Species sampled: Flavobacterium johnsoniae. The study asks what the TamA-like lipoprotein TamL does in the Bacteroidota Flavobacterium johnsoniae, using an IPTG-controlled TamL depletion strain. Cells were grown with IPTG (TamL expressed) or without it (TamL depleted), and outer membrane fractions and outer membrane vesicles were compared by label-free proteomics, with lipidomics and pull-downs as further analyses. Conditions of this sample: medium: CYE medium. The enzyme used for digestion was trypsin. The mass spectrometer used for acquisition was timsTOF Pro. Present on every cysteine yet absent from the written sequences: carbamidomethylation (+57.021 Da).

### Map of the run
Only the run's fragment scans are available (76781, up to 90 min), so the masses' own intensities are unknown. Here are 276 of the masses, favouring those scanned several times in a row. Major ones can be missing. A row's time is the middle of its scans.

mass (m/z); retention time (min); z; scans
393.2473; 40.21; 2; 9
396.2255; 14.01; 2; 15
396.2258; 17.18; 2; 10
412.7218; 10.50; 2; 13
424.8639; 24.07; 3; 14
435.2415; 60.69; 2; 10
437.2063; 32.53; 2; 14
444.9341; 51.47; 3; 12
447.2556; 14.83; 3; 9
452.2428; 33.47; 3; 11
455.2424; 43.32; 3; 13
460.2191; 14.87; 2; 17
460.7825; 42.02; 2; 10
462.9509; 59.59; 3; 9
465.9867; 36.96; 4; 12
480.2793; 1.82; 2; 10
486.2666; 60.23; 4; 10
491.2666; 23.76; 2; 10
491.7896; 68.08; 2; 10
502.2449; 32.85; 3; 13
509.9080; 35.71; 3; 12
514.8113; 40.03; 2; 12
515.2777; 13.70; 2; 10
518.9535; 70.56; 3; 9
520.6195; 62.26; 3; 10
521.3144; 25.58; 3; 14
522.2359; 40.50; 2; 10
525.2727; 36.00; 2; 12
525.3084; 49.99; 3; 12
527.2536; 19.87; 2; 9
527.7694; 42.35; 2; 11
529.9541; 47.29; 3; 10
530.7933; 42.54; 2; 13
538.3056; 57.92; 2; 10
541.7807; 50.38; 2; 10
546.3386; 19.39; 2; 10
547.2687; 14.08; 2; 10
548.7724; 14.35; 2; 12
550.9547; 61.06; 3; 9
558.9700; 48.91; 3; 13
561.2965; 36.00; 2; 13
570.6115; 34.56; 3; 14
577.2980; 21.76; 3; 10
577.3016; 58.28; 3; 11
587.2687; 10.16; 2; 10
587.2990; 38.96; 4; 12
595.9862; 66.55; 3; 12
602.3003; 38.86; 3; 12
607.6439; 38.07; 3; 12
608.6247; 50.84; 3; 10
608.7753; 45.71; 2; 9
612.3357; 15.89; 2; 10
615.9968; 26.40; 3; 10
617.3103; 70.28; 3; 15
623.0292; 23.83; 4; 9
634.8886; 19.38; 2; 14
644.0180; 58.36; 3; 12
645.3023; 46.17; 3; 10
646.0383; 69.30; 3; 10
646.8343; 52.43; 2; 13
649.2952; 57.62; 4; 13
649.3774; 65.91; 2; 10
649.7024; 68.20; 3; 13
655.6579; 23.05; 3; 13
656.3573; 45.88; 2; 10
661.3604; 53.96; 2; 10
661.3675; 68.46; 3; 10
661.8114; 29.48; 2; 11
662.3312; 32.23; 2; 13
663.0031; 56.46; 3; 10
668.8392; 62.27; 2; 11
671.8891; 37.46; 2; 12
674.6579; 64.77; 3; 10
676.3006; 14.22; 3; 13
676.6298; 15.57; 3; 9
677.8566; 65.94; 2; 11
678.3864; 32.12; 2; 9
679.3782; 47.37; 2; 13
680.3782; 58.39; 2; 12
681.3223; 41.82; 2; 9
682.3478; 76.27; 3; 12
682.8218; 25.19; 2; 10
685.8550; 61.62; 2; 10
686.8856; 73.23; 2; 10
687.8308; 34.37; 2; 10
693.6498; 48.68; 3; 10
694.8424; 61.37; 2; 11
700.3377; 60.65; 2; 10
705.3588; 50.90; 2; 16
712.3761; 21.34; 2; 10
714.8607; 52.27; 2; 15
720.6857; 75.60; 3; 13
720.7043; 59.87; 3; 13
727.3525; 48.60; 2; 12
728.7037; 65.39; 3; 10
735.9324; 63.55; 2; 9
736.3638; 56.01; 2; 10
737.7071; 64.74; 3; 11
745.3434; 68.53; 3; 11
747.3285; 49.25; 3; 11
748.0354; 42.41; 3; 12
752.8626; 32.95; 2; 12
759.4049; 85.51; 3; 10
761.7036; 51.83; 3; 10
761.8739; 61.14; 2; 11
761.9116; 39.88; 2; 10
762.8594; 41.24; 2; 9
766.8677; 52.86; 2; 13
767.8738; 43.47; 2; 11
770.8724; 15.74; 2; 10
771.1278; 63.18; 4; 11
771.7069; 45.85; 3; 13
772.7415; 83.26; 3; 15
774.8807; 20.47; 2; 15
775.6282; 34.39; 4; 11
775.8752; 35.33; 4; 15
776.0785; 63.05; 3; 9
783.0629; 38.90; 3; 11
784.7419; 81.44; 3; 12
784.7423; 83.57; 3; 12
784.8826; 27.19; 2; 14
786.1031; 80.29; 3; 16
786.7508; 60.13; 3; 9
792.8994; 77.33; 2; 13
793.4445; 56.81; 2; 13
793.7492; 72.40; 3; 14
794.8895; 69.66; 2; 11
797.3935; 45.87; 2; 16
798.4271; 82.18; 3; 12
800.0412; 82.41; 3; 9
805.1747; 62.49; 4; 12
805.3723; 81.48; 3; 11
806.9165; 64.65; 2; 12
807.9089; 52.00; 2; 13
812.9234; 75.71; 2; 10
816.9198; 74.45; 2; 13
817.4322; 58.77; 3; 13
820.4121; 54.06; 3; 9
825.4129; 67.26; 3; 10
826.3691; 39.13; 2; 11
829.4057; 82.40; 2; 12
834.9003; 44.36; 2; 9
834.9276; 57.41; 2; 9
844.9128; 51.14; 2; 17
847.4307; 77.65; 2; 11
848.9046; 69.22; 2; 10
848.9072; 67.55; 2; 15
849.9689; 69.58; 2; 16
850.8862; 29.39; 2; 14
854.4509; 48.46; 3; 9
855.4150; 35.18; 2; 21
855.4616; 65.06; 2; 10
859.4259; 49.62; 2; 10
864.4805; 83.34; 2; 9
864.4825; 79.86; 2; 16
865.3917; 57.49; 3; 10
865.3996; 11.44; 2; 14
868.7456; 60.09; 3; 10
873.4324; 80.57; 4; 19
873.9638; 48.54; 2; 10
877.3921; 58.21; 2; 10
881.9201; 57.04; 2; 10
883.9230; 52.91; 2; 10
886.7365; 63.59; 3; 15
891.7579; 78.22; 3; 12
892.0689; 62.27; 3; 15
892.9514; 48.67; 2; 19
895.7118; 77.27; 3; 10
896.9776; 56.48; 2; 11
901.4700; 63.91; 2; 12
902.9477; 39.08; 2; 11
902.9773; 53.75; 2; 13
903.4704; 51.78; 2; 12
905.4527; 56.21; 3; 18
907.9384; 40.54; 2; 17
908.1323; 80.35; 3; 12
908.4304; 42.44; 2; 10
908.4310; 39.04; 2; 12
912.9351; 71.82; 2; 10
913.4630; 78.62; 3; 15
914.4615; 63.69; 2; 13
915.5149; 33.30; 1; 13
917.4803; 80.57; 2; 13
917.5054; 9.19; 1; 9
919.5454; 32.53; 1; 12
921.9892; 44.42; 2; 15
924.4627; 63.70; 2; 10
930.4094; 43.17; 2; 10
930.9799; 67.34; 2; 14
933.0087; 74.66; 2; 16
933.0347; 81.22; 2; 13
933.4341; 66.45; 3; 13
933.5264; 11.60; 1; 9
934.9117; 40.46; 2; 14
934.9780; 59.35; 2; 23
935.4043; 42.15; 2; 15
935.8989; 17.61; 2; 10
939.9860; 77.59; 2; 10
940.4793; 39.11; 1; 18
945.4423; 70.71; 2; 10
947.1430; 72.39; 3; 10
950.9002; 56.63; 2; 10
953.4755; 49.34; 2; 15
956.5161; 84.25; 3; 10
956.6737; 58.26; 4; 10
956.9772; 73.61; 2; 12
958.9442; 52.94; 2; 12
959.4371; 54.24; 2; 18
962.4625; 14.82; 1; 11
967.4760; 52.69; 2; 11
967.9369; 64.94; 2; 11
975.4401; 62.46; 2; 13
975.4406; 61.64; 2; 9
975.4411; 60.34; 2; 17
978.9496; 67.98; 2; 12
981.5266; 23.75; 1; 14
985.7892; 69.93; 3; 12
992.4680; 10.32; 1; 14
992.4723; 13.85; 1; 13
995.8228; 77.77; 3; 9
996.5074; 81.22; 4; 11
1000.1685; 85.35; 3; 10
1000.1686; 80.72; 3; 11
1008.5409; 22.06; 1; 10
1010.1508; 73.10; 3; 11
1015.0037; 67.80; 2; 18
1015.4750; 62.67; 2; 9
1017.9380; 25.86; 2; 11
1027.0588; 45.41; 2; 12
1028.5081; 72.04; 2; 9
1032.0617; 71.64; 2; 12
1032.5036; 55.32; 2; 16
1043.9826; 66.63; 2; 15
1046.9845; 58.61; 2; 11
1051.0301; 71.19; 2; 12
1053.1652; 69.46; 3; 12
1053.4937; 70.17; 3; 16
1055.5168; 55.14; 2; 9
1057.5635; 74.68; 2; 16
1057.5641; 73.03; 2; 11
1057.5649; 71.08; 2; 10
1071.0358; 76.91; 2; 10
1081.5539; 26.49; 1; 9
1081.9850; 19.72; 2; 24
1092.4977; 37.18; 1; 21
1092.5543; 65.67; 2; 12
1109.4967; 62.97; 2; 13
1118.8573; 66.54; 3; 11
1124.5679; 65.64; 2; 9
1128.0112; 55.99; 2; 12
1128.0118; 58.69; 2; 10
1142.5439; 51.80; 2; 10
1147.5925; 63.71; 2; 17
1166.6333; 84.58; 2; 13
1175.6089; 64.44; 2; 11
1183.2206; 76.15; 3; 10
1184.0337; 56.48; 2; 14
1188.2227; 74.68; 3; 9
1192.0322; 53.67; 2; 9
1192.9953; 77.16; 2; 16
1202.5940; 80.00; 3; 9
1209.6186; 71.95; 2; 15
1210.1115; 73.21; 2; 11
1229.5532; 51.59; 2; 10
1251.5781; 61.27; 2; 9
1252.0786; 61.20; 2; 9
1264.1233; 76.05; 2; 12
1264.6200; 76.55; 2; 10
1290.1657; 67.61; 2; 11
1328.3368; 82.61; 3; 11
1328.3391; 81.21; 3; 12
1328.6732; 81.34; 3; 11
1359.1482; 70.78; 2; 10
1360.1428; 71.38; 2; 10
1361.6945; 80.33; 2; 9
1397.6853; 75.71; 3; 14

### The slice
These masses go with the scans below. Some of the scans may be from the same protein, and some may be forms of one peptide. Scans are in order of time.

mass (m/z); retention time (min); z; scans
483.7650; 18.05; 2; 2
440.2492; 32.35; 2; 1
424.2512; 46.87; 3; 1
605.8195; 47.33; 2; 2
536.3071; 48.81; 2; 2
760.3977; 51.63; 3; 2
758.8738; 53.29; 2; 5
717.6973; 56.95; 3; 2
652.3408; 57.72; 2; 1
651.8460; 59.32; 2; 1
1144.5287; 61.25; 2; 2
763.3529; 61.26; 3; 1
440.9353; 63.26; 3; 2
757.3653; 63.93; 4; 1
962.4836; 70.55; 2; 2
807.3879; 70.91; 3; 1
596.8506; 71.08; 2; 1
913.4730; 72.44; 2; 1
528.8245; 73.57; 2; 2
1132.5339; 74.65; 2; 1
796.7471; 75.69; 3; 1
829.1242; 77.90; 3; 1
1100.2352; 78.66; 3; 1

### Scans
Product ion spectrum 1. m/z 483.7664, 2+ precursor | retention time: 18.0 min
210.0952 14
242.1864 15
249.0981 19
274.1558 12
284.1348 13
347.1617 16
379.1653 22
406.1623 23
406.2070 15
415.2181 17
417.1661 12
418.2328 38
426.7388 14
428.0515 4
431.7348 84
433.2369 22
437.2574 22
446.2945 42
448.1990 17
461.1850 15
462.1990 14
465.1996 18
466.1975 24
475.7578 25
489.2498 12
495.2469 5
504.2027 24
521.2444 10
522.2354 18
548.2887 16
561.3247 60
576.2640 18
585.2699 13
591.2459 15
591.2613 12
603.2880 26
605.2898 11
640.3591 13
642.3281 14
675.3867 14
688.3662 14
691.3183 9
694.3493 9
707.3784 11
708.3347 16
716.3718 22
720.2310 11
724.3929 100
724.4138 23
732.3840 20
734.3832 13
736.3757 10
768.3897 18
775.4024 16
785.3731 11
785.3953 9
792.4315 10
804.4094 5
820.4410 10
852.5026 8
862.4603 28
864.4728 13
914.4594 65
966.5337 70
Matches:
  NKYDVSLK, 95%
Source protein: Protein involved in gliding motility SprA (SAMN05444388_101261, A0A1M5G5I4)
Ion assignments: y2-H2O (242.19); b3 (406.21); int(DVSL) (415.22); y7-NH3^2 (418.23); y7^2 (426.74); y4 (446.29); int(YDVS) (465.20); b4-NH3 (504.20); b4 (521.24); y5 (561.32); b5-NH3 (603.29); y6 (724.39)

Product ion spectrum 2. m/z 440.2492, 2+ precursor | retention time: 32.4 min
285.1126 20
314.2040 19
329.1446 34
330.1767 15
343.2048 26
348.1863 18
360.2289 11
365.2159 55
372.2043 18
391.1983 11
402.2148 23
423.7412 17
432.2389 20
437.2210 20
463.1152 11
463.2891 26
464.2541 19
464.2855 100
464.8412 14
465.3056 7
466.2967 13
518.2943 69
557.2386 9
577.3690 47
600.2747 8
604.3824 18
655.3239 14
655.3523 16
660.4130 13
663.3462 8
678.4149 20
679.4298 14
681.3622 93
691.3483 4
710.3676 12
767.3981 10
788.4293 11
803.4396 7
Matches:
  SNTIVFAK, 99%
Source protein: Bifunctional purine biosynthesis protein PurH (purH, A0A1M5GMY3)
Ion assignments: y3-NH3 (348.19); int(IVF) (360.23); y3 (365.22); y4 (464.29); y5 (577.37); y6-H2O (660.41); y6 (678.41)

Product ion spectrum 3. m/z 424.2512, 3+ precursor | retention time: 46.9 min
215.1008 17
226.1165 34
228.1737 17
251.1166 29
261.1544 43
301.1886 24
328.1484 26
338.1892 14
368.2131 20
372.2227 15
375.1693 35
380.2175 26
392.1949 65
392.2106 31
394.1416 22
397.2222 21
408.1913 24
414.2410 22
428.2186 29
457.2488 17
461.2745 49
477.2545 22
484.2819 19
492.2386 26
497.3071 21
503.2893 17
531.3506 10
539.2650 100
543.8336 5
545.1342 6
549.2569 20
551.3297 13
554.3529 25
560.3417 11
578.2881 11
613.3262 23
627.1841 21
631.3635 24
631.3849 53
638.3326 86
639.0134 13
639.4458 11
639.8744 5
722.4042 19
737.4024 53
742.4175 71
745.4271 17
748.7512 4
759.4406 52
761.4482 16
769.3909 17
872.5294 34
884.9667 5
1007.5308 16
Matches:
  VDALIQAVDKAK, 99%
Source protein: Bifunctional purine biosynthesis protein PurH (purH, A0A1M5GMY3)
Ion assignments: b2 (215.10); y7^2 (380.22); y4 (461.27); y5 (560.34); y6 (631.38); y7-NH3 (742.42); y7 (759.44); y8 (872.53)

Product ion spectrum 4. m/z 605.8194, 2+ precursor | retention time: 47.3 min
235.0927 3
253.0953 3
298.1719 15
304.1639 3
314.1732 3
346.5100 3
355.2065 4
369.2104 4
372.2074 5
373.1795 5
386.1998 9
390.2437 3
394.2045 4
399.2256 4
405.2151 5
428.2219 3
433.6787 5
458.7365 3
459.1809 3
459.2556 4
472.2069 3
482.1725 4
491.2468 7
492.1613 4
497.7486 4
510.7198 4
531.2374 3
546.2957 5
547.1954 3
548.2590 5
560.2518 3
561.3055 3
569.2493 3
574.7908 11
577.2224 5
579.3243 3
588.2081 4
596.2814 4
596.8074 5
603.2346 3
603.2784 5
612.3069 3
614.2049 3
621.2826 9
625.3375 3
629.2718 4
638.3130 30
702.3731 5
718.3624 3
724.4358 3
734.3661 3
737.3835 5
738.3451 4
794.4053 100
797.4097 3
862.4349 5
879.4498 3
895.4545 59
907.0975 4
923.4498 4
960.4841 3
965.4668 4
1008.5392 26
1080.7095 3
Matches:
  TTITGVFSEQK, 99%
Source protein: Protein involved in gliding motility SprA (SAMN05444388_101261, A0A1M5G5I4)
Ion assignments: int(GVF) (304.16); y3-H2O (386.20); b4-H2O (399.23); int(TGVF) (405.22); y4 (491.25); y10-H2O^2 (546.30); y5-NH3 (621.28); y5 (638.31); y6 (737.38); y7 (794.41); y8 (895.45); y9 (1008.54)

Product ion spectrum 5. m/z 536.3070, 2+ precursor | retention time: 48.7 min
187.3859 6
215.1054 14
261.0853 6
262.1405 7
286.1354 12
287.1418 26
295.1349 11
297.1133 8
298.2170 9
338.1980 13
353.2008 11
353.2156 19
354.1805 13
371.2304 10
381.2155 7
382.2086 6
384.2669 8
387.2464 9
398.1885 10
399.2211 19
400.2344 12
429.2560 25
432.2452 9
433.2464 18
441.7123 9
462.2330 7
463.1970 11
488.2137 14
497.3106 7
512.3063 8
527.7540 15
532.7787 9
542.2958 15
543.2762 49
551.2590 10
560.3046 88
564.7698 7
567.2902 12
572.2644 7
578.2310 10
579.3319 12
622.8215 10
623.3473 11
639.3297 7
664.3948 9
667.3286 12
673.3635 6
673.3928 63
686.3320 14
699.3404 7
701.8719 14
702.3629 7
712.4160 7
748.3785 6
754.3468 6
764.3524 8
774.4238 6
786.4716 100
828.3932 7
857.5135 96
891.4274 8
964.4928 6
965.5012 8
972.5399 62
Relative to scan 3, the neutral mass is about 199.13 Da lighter. The peaks in common include scan 3's b2. Moved by the same mass: that scan's y4 to 262.14 (y2 here), y6 to 432.25 (y4 here), y7 to 560.30 (y5 here), y8 to 673.39 (y6 here).
Matches:
  VDALIQAVDK, 99%
Source protein: Bifunctional purine biosynthesis protein PurH (purH, A0A1M5GMY3)
Ion assignments: b2 (215.11); y2 (262.14); b3 (286.14); a4 (371.23); b4-H2O (381.22); b4 (399.22); y8^2 (429.26); y4 (432.25); b5 (512.31); y5-H2O (542.30); y5-NH3 (543.28); y5 (560.30); b6-NH3 (623.35); y6 (673.39); y7 (786.47); y8 (857.51); y9 (972.54)

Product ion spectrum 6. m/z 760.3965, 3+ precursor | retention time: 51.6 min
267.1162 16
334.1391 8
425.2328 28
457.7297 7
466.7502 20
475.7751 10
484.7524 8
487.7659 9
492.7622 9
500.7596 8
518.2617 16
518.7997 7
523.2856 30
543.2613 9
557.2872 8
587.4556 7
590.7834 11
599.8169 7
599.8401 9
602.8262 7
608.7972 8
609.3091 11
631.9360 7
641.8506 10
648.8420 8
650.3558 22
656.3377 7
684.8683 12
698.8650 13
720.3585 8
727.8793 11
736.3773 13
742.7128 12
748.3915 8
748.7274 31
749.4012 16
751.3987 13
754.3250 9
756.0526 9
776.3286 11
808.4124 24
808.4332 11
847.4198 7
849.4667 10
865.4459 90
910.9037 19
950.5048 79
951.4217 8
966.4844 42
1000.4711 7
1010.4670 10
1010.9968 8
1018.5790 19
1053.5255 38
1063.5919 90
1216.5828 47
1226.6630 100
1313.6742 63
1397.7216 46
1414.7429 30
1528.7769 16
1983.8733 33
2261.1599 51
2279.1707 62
Matches:
  KLHEQNVTLYSTGGTQDFIK, 90%
Source protein: Bifunctional purine biosynthesis protein PurH (purH, A0A1M5GMY3)
Ion assignments: b7^2 (425.23); b8-H2O^2 (466.75); y10-H2O^2 (518.26); b9-H2O^2 (523.29); y11^2 (608.80); b11-NH3^2 (648.84); y5 (650.36); y12-H2O^2 (656.34); b12-H2O^2 (698.87); b13-NH3^2 (727.88); b13^2 (736.38); y6 (751.40); y7 (808.41); y8-H2O (847.42); b7 (849.47); y8 (865.45); b8 (950.50); y9 (966.48); y18-NH3^2 (1011.00); y10 (1053.53); b9 (1063.59); y11 (1216.58); b10 (1226.66); b11 (1313.67); b12-NH3 (1397.72); b12 (1414.74); b14 (1528.78); prec (2279.17)

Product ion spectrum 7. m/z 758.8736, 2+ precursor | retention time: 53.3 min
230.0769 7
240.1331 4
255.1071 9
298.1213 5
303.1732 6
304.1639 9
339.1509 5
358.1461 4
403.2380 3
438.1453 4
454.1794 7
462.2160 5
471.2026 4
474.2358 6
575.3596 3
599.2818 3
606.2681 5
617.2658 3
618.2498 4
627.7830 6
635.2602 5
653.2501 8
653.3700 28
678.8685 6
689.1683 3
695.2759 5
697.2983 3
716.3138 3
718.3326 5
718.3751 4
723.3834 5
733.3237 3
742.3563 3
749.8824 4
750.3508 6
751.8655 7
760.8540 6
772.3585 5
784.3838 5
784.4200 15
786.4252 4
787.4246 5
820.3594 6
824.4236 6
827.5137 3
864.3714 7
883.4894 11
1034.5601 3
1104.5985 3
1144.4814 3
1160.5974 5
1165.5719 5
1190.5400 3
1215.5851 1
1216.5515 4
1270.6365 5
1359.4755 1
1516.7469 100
Matches:
  CPVNYVMPPGVQR, 99%
Source protein: Protein involved in gliding motility SprA (SAMN05444388_101261, A0A1M5G5I4)
Ion assignments: y2 (303.17); b3-H2O (339.15); b4-NH3 (454.18); b4 (471.20); int(PVNY) (474.24); y6 (653.37); y12^2 (678.87); b6-NH3 (716.31); b6 (733.32); prec-H2O^2 (749.88); prec-NH3^2 (750.35); y7 (784.42); b7 (864.37); y8 (883.49); y10 (1160.60); prec (1516.75)

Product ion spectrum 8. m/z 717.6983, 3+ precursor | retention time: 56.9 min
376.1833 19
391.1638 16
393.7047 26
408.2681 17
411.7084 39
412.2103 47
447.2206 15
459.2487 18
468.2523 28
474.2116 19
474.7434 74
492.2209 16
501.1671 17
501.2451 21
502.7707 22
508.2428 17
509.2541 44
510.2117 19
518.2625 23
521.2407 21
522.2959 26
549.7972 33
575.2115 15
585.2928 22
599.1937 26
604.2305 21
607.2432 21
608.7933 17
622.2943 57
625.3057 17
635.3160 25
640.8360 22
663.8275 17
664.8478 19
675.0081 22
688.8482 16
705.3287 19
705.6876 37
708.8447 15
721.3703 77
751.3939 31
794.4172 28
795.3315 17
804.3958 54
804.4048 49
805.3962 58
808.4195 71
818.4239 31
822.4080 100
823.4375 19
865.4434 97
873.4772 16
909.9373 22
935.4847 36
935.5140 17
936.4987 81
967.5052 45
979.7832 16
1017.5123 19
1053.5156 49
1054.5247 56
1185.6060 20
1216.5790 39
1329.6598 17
Against scan 6, this peptide measures about 128.09 Da lighter. Recurring here: scan 6's y6, y7, y8, y10, y11 and y11^2. Shifted by that mass: scan 6's b7 to 721.37 (b6 here), b8 to 822.41 (b7 here), b9 to 935.48 (b8 here), b11 to 1185.61 (b10 here).
Matches:
  LHEQNVTLYSTGGTQDFIK, 99%
Source protein: Bifunctional purine biosynthesis protein PurH (purH, A0A1M5GMY3)
Ion assignments: int(DFI) (376.18); b7^2 (411.71); b8-H2O^2 (459.25); b8^2 (468.25); y9-H2O^2 (474.74); b4 (508.24); y10-H2O^2 (518.26); y4 (522.30); y11^2 (608.79); b5 (622.29); b11-NH3^2 (635.32); b12-NH3^2 (663.83); b6 (721.37); y6 (751.39); a7 (794.42); b7-H2O (804.40); b7-NH3 (805.40); y7 (808.42); b7 (822.41); y8 (865.44); b8 (935.48); y10 (1053.52); y10 13C (1054.52); b10 (1185.61); y11 (1216.58); y12 (1329.66)

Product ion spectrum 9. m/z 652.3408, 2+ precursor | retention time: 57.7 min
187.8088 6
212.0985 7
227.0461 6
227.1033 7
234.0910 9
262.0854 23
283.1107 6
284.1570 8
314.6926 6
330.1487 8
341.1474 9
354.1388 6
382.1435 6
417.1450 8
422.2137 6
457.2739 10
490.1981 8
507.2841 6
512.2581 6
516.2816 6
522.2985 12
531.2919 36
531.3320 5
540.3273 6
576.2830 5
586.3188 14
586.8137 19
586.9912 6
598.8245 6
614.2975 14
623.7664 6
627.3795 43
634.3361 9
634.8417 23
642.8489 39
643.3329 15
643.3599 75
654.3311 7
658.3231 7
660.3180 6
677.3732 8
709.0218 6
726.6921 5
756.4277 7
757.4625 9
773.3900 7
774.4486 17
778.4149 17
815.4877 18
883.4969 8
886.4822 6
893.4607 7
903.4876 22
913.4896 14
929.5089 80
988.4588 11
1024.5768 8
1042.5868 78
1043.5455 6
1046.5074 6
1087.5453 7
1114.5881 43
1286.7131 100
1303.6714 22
Matches:
  TCLN[Deamidated]GLLIQDR, 99%
Source protein: Bifunctional purine biosynthesis protein PurH (purH, A0A1M5GMY3)
Ion assignments: a2 (234.09); b2 (262.09); b4 (490.20); y4 (531.29); prec-H2O^2 (643.33); y6 (757.46); b7 (773.39); b8 (886.48); y8 (929.51); y9-H2O (1024.58); y9 (1042.59); prec (1303.67)

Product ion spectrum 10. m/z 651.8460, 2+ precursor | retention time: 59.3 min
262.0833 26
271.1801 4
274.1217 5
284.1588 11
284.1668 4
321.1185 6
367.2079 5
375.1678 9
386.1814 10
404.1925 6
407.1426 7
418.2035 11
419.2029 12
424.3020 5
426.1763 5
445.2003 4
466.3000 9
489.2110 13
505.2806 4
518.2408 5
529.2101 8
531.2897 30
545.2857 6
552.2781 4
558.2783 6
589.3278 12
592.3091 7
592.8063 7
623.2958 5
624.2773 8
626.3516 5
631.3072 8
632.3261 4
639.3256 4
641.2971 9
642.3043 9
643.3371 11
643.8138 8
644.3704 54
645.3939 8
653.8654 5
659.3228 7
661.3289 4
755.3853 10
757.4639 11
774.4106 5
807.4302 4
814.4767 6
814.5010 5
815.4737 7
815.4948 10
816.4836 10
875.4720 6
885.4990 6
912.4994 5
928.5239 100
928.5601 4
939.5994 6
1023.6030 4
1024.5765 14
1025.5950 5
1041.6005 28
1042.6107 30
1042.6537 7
Compared with scan 9, this peptide measures about 0.99 Da lighter. Recurring here: scan 9's b2, y4 and y6. Moved by the same mass: that scan's b4 to 489.21, b8 to 885.50, y8 to 928.52, y9 to 1041.60.
Matches:
  TCLNGLLIQDR, 99%
Source protein: Bifunctional purine biosynthesis protein PurH (purH, A0A1M5GMY3)
Ion assignments: b2 (262.08); int(CL) (274.12); b3 (375.17); y3 (418.20); b4 (489.21); b5-NH3 (529.21); y4 (531.29); y10-H2O^2 (592.31); y10-NH3^2 (592.81); y5-H2O (626.35); b6-H2O (641.30); b6-NH3 (642.30); prec-NH3^2 (643.34); y5 (644.37); b6 (659.32); b7-NH3 (755.39); y6 (757.46); y7 (814.48); b8 (885.50); y8 (928.52); y9-H2O (1023.60); y9-NH3 (1024.58); y9 (1041.60); y9 13C (1042.61)

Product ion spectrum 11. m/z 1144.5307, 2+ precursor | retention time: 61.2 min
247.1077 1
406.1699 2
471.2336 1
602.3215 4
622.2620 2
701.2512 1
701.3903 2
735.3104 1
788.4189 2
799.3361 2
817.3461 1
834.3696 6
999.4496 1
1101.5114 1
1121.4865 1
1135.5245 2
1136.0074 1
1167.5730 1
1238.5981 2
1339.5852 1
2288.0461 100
Matches:
  SGFNNTNVSEATDYSVLENAR, 90%
Source protein: Protein involved in gliding motility SprA (SAMN05444388_101261, A0A1M5G5I4)
Ion assignments: b4 (406.17); y4-H2O (471.23); y5 (602.32); y6 (701.39); b7 (735.31); y7 (788.42); b8-NH3 (817.35); b8 (834.37); b11 (1121.49); prec-H2O^2 (1135.52); prec-NH3^2 (1136.01); y10 (1167.57); y11 (1238.60)

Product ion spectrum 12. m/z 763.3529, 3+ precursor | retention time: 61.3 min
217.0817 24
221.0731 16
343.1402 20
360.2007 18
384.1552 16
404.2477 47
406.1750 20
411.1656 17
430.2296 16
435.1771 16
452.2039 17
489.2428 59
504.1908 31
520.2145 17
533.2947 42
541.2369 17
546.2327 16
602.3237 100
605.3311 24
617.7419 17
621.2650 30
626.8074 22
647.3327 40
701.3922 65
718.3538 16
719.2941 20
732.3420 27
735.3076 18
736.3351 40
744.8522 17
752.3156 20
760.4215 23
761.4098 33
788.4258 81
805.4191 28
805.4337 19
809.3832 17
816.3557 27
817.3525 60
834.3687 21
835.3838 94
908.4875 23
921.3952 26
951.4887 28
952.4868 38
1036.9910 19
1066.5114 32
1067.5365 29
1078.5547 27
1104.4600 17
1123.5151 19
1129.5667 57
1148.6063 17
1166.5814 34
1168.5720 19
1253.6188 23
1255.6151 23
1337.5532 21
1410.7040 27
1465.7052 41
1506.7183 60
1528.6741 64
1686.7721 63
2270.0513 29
The same neutral mass as scan 11, in a different charge state and at about the same time. Shared peaks include that scan's b4, b7, b8, y5, y6 and y7.
Matches:
  SGFNNTNVSEATDYSVLENAR, 99%
Source protein: Protein involved in gliding motility SprA (SAMN05444388_101261, A0A1M5G5I4)
Ion assignments: y3 (360.20); b4 (406.18); y4 (489.24); b5 (520.21); y5 (602.32); b6 (621.27); y6 (701.39); b7 (735.31); y7 (788.43); b8-H2O (816.36); b8-NH3 (817.35); b8 (834.37); b9 (921.40); y8 (951.49); y9 (1066.51); b11-NH3 (1104.46); b13 (1337.55)
Probable second peptide in the scan: NGTSSGNFLNELSGK, charge 2, m/z 762.87; its peaks: y4 (404.25); y5 (533.29); y6 (647.33); y7 (760.42); y10 (1078.55)

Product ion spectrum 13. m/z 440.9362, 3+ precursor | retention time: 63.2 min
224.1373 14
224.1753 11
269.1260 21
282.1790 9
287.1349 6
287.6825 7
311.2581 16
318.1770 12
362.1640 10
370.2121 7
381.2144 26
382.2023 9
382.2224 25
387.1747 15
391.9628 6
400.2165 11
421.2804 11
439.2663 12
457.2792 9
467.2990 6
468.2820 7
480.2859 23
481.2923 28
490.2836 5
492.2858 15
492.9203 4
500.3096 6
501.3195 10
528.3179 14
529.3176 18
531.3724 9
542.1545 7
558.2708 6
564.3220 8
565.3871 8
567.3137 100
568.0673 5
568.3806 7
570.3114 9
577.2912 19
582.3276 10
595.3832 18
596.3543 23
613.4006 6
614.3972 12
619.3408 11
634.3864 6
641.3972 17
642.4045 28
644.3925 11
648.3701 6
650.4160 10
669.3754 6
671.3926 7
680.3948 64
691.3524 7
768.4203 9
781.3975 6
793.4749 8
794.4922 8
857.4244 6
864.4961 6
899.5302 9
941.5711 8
Matches:
  KIQSALISVFSK, 99%
Source protein: Bifunctional purine biosynthesis protein PurH (purH, A0A1M5GMY3)
Ion assignments: b2-H2O (224.18); int(QSA-H2O) (269.13); int(QSA) (287.13); y3 (381.21); int(IQSA) (400.22); b4-H2O (439.27); b4 (457.28); y4 (480.29); b5 (528.32); y5 (567.31); a6 (613.40); b6 (641.40); y6 (680.39); y7 (793.47)

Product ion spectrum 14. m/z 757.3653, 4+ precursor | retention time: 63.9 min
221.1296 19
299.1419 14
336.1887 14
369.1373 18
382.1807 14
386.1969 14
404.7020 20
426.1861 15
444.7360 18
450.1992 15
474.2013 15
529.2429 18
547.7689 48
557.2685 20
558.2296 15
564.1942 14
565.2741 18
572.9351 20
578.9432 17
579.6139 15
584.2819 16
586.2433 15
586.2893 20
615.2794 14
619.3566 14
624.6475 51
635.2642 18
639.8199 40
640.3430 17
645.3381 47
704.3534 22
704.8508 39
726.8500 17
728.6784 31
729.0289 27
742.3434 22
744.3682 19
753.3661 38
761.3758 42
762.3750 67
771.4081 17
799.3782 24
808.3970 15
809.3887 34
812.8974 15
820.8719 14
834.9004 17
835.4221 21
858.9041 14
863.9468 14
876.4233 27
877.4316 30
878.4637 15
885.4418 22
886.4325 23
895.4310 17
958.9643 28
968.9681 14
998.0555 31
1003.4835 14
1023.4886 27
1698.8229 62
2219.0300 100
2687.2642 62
Matches:
  APEQKPHVYDIENFTFSQSYNQVER, 90%
Source protein: Protein involved in gliding motility SprA (SAMN05444388_101261, A0A1M5G5I4)
Ion assignments: y3-NH3 (386.20); y6^2 (404.70); int(FSQS) (450.20); b11^2 (639.82); y5 (645.34); b12^2 (704.35); y12^2 (753.37); b13^2 (761.38); y6 (808.40); b14^2 (834.90); b15-H2O^2 (876.42); y7-H2O (877.43); b15^2 (885.44); y7 (895.43); b16^2 (958.96); y8 (1023.49); b19 (2219.03)

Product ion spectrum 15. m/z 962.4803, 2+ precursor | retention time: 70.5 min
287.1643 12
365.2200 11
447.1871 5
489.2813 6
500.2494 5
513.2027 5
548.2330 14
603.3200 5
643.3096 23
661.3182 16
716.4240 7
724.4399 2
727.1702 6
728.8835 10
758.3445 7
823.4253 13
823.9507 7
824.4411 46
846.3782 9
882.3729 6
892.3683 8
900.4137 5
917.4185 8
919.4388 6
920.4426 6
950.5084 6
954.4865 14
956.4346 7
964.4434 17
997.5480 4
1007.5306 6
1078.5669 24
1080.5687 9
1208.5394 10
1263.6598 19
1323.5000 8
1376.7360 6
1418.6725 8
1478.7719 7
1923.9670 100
Matches:
  YDPATIGQAGSFLNSNIR, 99%
Source protein: Protein involved in gliding motility SprA (SAMN05444388_101261, A0A1M5G5I4)
Ion assignments: b4 (447.19); y4 (489.28); b5 (548.23); y5 (603.32); b6-H2O (643.31); b6 (661.32); y16^2 (823.43); b9-NH3 (900.41); b9 (917.42); y8 (950.51); b10-H2O (956.43); y9 (1007.53); y10 (1078.57); b12 (1208.54); y12 (1263.66); y13 (1376.74); b14-NH3 (1418.67); prec (1923.97)

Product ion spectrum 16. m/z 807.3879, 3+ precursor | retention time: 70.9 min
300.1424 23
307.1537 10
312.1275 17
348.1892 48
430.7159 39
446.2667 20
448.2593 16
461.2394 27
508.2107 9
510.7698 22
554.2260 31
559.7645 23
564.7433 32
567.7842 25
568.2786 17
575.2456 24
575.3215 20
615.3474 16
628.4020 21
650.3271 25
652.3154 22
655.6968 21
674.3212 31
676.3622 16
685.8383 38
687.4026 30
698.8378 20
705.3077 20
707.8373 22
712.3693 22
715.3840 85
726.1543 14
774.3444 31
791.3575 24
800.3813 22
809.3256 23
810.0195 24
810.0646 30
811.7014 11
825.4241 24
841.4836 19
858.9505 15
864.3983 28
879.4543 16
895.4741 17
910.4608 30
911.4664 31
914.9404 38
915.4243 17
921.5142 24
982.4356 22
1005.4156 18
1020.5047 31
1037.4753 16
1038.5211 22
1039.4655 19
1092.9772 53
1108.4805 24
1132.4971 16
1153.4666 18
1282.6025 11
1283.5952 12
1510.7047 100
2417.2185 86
Matches:
  RGWLTTYQDFNQSFTQVSNK, 90%
Source protein: Protein involved in gliding motility SprA (SAMN05444388_101261, A0A1M5G5I4)
Ion assignments: y3 (348.19); b7-H2O^2 (430.72); int(YQDF) (554.23); y10-H2O^2 (567.78); y10-NH3^2 (568.28); y5 (575.32); y11^2 (650.33); y17^3 (674.32); y6 (676.36); y12-H2O^2 (698.84); y12^2 (707.84); b6 (715.38); b14-NH3^2 (864.40); y8 (910.46); y8 13C (911.47); y9-H2O (1020.50); y9 (1038.52); y11-NH3 (1282.60); y11-NH3 13C (1283.60); b12 (1510.70)

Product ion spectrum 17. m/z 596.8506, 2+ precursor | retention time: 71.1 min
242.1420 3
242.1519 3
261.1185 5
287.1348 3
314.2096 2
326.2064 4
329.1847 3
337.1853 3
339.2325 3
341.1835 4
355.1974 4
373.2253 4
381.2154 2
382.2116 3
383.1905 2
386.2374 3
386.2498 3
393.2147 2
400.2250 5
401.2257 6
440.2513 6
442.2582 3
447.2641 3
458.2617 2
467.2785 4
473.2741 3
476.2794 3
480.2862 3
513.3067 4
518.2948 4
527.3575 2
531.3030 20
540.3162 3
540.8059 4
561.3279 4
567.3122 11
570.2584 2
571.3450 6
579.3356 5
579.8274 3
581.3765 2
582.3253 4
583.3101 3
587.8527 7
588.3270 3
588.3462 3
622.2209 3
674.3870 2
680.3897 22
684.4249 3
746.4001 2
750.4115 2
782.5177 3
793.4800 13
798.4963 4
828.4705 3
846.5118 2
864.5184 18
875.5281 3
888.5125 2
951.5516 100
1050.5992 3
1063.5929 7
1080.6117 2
Relative to scan 13, this peptide measures about 128.10 Da lighter. The peaks in common include that scan's y3, y4, y5, y6 and y7. Shifted by that mass: that scan's b4 to 329.18 (b3 here), b5 to 400.23 (b4 here), b6 to 513.31 (b5 here).
Matches:
  IQSALISVFSK, 99%
Source protein: Bifunctional purine biosynthesis protein PurH (purH, A0A1M5GMY3)
Ion assignments: b2 (242.15); int(QSA) (287.13); int(LIS) (314.21); b3 (329.18); y3 (381.22); b4-H2O (382.21); b4-NH3 (383.19); b4 (400.23); int(ISVF) (447.26); y9-H2O^2 (467.28); y9^2 (476.28); y4 (480.29); b5 (513.31); y10-H2O^2 (531.30); y10^2 (540.32); y5 (567.31); prec-H2O^2 (587.85); prec-NH3^2 (588.35); y6 (680.39); y7 (793.48); y8-H2O (846.51); y8 (864.52); y9 (951.55)

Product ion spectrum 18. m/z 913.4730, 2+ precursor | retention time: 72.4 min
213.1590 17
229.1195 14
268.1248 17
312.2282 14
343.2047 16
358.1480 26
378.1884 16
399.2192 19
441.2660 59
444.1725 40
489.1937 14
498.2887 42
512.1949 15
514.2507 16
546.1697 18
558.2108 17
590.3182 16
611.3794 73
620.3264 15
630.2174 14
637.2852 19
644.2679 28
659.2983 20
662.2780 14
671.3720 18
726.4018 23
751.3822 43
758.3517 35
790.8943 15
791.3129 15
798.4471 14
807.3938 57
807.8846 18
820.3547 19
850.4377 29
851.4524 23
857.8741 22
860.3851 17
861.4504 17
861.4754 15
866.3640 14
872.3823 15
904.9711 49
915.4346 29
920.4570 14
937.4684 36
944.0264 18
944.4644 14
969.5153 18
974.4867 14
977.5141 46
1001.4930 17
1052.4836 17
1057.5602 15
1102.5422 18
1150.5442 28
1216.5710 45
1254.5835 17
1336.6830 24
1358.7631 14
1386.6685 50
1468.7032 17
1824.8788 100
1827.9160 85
Matches:
  VLVEGIDYSVDYQLGR, 99%
Source protein: Protein involved in gliding motility SprA (SAMN05444388_101261, A0A1M5G5I4)
Ion assignments: b2 (213.16); b3 (312.23); b4 (441.27); b5 (498.29); b6 (611.38); b7 (726.40); y6 (751.38); y14^2 (807.39); y7 (850.44); prec-NH3^2 (904.97); y8-NH3 (920.46); y8 (937.47); b10-H2O (1057.56)

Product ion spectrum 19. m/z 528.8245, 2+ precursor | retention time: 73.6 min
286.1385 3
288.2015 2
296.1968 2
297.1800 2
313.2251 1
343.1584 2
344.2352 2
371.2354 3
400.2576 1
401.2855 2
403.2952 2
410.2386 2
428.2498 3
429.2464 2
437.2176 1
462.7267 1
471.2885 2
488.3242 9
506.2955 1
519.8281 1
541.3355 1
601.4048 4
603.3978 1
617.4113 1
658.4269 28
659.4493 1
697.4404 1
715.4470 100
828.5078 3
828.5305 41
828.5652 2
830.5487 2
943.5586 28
Matches:
  IDIGGISLIR, 99%
Source protein: Bifunctional purine biosynthesis protein PurH (purH, A0A1M5GMY3)
Ion assignments: int(DIG) (286.14); y2 (288.20); y3 (401.29); y4-NH3 (471.29); y4 (488.32); y5 (601.40); y6 (658.43); y7-H2O (697.44); y7 (715.45); y8 (828.53); y9 (943.56)

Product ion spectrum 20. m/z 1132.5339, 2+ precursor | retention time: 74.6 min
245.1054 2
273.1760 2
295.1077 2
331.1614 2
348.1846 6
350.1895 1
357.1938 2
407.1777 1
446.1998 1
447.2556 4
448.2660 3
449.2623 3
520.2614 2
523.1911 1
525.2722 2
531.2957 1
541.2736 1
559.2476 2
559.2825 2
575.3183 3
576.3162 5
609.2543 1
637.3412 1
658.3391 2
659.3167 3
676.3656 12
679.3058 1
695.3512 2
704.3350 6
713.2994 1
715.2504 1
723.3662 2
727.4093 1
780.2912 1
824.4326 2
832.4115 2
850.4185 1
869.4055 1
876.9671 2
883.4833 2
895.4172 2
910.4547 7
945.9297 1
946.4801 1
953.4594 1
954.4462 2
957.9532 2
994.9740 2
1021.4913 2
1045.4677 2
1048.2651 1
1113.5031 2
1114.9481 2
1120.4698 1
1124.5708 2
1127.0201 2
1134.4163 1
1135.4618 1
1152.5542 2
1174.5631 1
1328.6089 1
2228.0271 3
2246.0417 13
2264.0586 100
Relative to scan 16, the neutral mass is about 156.09 Da lighter. The peaks in common include scan 16's y3, y5, y6 and y8. Shifted by that mass: scan 16's b6 to 559.28 (b5 here).
Matches:
  GWLTTYQDFNQSFTQVSNK, 99%
Source protein: Protein involved in gliding motility SprA (SAMN05444388_101261, A0A1M5G5I4)
Ion assignments: y3-NH3 (331.16); y3 (348.18); b3 (357.19); y4 (447.26); a5 (531.30); b5-H2O (541.27); b5 (559.28); y5 (575.32); y6-H2O (658.34); y6 (676.37); b6-H2O (704.34); b7-H2O (832.41); b7 (850.42); y15-NH3^2 (895.42); y8 (910.45); y16-NH3^2 (945.93); y16^2 (954.45); y9-NH3 (1021.49); y10 (1152.55); prec (2264.06)

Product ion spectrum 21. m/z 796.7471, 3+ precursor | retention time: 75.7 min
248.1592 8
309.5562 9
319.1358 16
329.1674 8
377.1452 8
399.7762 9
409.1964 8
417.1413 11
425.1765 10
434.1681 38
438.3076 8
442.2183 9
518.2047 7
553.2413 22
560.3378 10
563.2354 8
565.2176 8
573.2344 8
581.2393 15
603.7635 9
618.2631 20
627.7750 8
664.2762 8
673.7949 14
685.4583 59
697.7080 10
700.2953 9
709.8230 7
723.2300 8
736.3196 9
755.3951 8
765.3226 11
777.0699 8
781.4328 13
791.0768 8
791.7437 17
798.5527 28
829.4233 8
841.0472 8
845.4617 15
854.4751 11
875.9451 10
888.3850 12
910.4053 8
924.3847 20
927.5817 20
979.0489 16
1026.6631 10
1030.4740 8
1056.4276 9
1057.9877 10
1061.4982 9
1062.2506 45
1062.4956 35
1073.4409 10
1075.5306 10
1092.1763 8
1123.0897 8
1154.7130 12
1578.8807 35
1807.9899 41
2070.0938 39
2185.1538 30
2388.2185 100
Matches:
  FGNDFTQNFYQVEIPLKVTK, 99%
Source protein: Protein involved in gliding motility SprA (SAMN05444388_101261, A0A1M5G5I4)
Ion assignments: y2 (248.16); b3 (319.14); int(NDF) (377.15); y7^2 (399.78); b4-NH3 (417.14); b4 (434.17); int(PLKV) (438.31); a5 (553.24); b5-H2O (563.24); b5 (581.24); b6-H2O (664.28); y6 (685.46); y13-NH3^2 (781.43); prec-NH3^3 (791.08); y7 (798.55); y14-NH3^2 (845.46); b8 (924.38); y8 (927.58); y9 (1026.66); y10 (1154.71); y13 (1578.88); y15 (1807.99); y17 (2070.09); prec (2388.22)

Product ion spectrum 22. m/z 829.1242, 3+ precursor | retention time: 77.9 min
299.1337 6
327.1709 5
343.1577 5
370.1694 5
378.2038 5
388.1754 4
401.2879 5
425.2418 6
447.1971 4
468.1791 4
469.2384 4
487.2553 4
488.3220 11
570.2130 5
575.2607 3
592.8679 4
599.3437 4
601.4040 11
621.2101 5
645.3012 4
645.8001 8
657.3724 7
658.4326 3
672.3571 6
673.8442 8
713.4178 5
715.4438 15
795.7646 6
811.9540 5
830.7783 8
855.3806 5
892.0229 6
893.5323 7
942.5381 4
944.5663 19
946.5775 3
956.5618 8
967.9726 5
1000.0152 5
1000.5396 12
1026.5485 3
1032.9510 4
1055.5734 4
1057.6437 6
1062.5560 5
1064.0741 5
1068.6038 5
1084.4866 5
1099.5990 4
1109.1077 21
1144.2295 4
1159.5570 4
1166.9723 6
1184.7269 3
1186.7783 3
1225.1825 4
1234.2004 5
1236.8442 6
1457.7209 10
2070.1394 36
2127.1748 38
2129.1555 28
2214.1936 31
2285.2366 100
Against scan 19, this peptide measures about 1428.72 Da heavier. Recurring here: that scan's y3, y4, y5, y6 and y7.
Matches:
  TVASGASEQDIIEKIDIGGISLIR, 99%
Source protein: Bifunctional purine biosynthesis protein PurH (purH, A0A1M5GMY3)
Ion assignments: y3 (401.29); b6-H2O (469.24); b6 (487.26); y4 (488.32); y11^2 (592.87); y5 (601.40); y6 (658.43); y7 (715.44); y16^2 (892.02); y20-NH3^2 (1055.57); y20^2 (1064.07); b22^2 (1099.60); y11 (1184.73); y19 (2070.14); y20 (2127.17); y21 (2214.19); y22 (2285.24)

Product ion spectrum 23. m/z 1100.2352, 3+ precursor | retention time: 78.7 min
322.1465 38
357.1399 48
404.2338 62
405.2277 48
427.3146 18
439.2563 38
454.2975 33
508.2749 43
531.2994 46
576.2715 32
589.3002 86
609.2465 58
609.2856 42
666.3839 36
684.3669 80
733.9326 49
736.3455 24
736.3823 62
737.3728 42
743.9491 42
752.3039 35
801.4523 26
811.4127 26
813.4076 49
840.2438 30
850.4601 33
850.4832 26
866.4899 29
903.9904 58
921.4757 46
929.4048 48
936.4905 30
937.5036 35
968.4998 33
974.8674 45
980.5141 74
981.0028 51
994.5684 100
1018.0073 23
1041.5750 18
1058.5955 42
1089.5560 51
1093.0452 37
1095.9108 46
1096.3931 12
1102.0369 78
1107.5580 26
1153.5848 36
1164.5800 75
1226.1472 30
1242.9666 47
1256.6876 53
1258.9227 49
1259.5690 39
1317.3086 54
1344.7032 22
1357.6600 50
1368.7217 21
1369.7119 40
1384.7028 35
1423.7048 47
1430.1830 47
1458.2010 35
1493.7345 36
Matches:
  VQILDPSLQASNTPIEVSLENNSIFGQQTR, 90%
Source protein: Protein involved in gliding motility SprA (SAMN05444388_101261, A0A1M5G5I4)
Ion assignments: b4 (454.30); y5 (589.30); b6 (666.38); y6 (736.38); b8 (866.49); y8 (936.49); b9 (994.57); y10 (1164.58); y13 (1493.73)

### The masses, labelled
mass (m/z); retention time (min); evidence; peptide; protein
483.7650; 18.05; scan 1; NKYDVSLK; Protein involved in gliding motility SprA (A0A1M5G5I4)
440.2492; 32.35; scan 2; SNTIVFAK; purH
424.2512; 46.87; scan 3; VDALIQAVDKAK; purH
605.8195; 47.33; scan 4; TTITGVFSEQK; Protein involved in gliding motility SprA (A0A1M5G5I4)
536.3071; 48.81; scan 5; VDALIQAVDK; purH
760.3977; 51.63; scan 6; KLHEQNVTLYSTGGTQDFIK; purH
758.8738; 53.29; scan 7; CPVNYVMPPGVQR; Protein involved in gliding motility SprA (A0A1M5G5I4)
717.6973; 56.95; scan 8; LHEQNVTLYSTGGTQDFIK; purH
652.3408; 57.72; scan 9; TCLN[Deamidated]GLLIQDR; purH
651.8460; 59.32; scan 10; TCLNGLLIQDR; purH
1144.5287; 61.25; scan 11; SGFNNTNVSEATDYSVLENAR; Protein involved in gliding motility SprA (A0A1M5G5I4)
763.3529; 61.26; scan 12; SGFNNTNVSEATDYSVLENAR; Protein involved in gliding motility SprA (A0A1M5G5I4)
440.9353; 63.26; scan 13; KIQSALISVFSK; purH
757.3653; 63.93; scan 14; APEQKPHVYDIENFTFSQSYNQVER; Protein involved in gliding motility SprA (A0A1M5G5I4)
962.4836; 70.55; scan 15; YDPATIGQAGSFLNSNIR; Protein involved in gliding motility SprA (A0A1M5G5I4)
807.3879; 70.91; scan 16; RGWLTTYQDFNQSFTQVSNK; Protein involved in gliding motility SprA (A0A1M5G5I4)
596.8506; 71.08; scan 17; IQSALISVFSK; purH
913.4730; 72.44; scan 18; VLVEGIDYSVDYQLGR; Protein involved in gliding motility SprA (A0A1M5G5I4)
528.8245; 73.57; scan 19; IDIGGISLIR; purH
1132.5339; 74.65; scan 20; GWLTTYQDFNQSFTQVSNK; Protein involved in gliding motility SprA (A0A1M5G5I4)
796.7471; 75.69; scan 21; FGNDFTQNFYQVEIPLKVTK; Protein involved in gliding motility SprA (A0A1M5G5I4)
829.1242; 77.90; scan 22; TVASGASEQDIIEKIDIGGISLIR; purH
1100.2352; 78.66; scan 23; VQILDPSLQASNTPIEVSLENNSIFGQQTR; Protein involved in gliding motility SprA (A0A1M5G5I4)

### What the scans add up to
- Scans 1, 4, 7, 11, 12, 14, 15, 16, 18, 20, 21 and 23: 11 peptides of Protein involved in gliding motility SprA (SAMN05444388_101261, A0A1M5G5I4). These scans cover residues 252-262, 300-307, 388-405, 412-432, 710-755, 1299-1311, 1385-1404, 1647-1671 and 1994-2013 of its 2403 residues.
- Scans 2, 3, 5, 6, 8, 9, 10, 13, 17, 19 and 22: 10 peptides of Bifunctional purine biosynthesis protein PurH (purH, A0A1M5GMY3). These scans cover residues 15-26, 35-54, 122-145, 369-379, 417-424 and 439-450 of its 517 residues.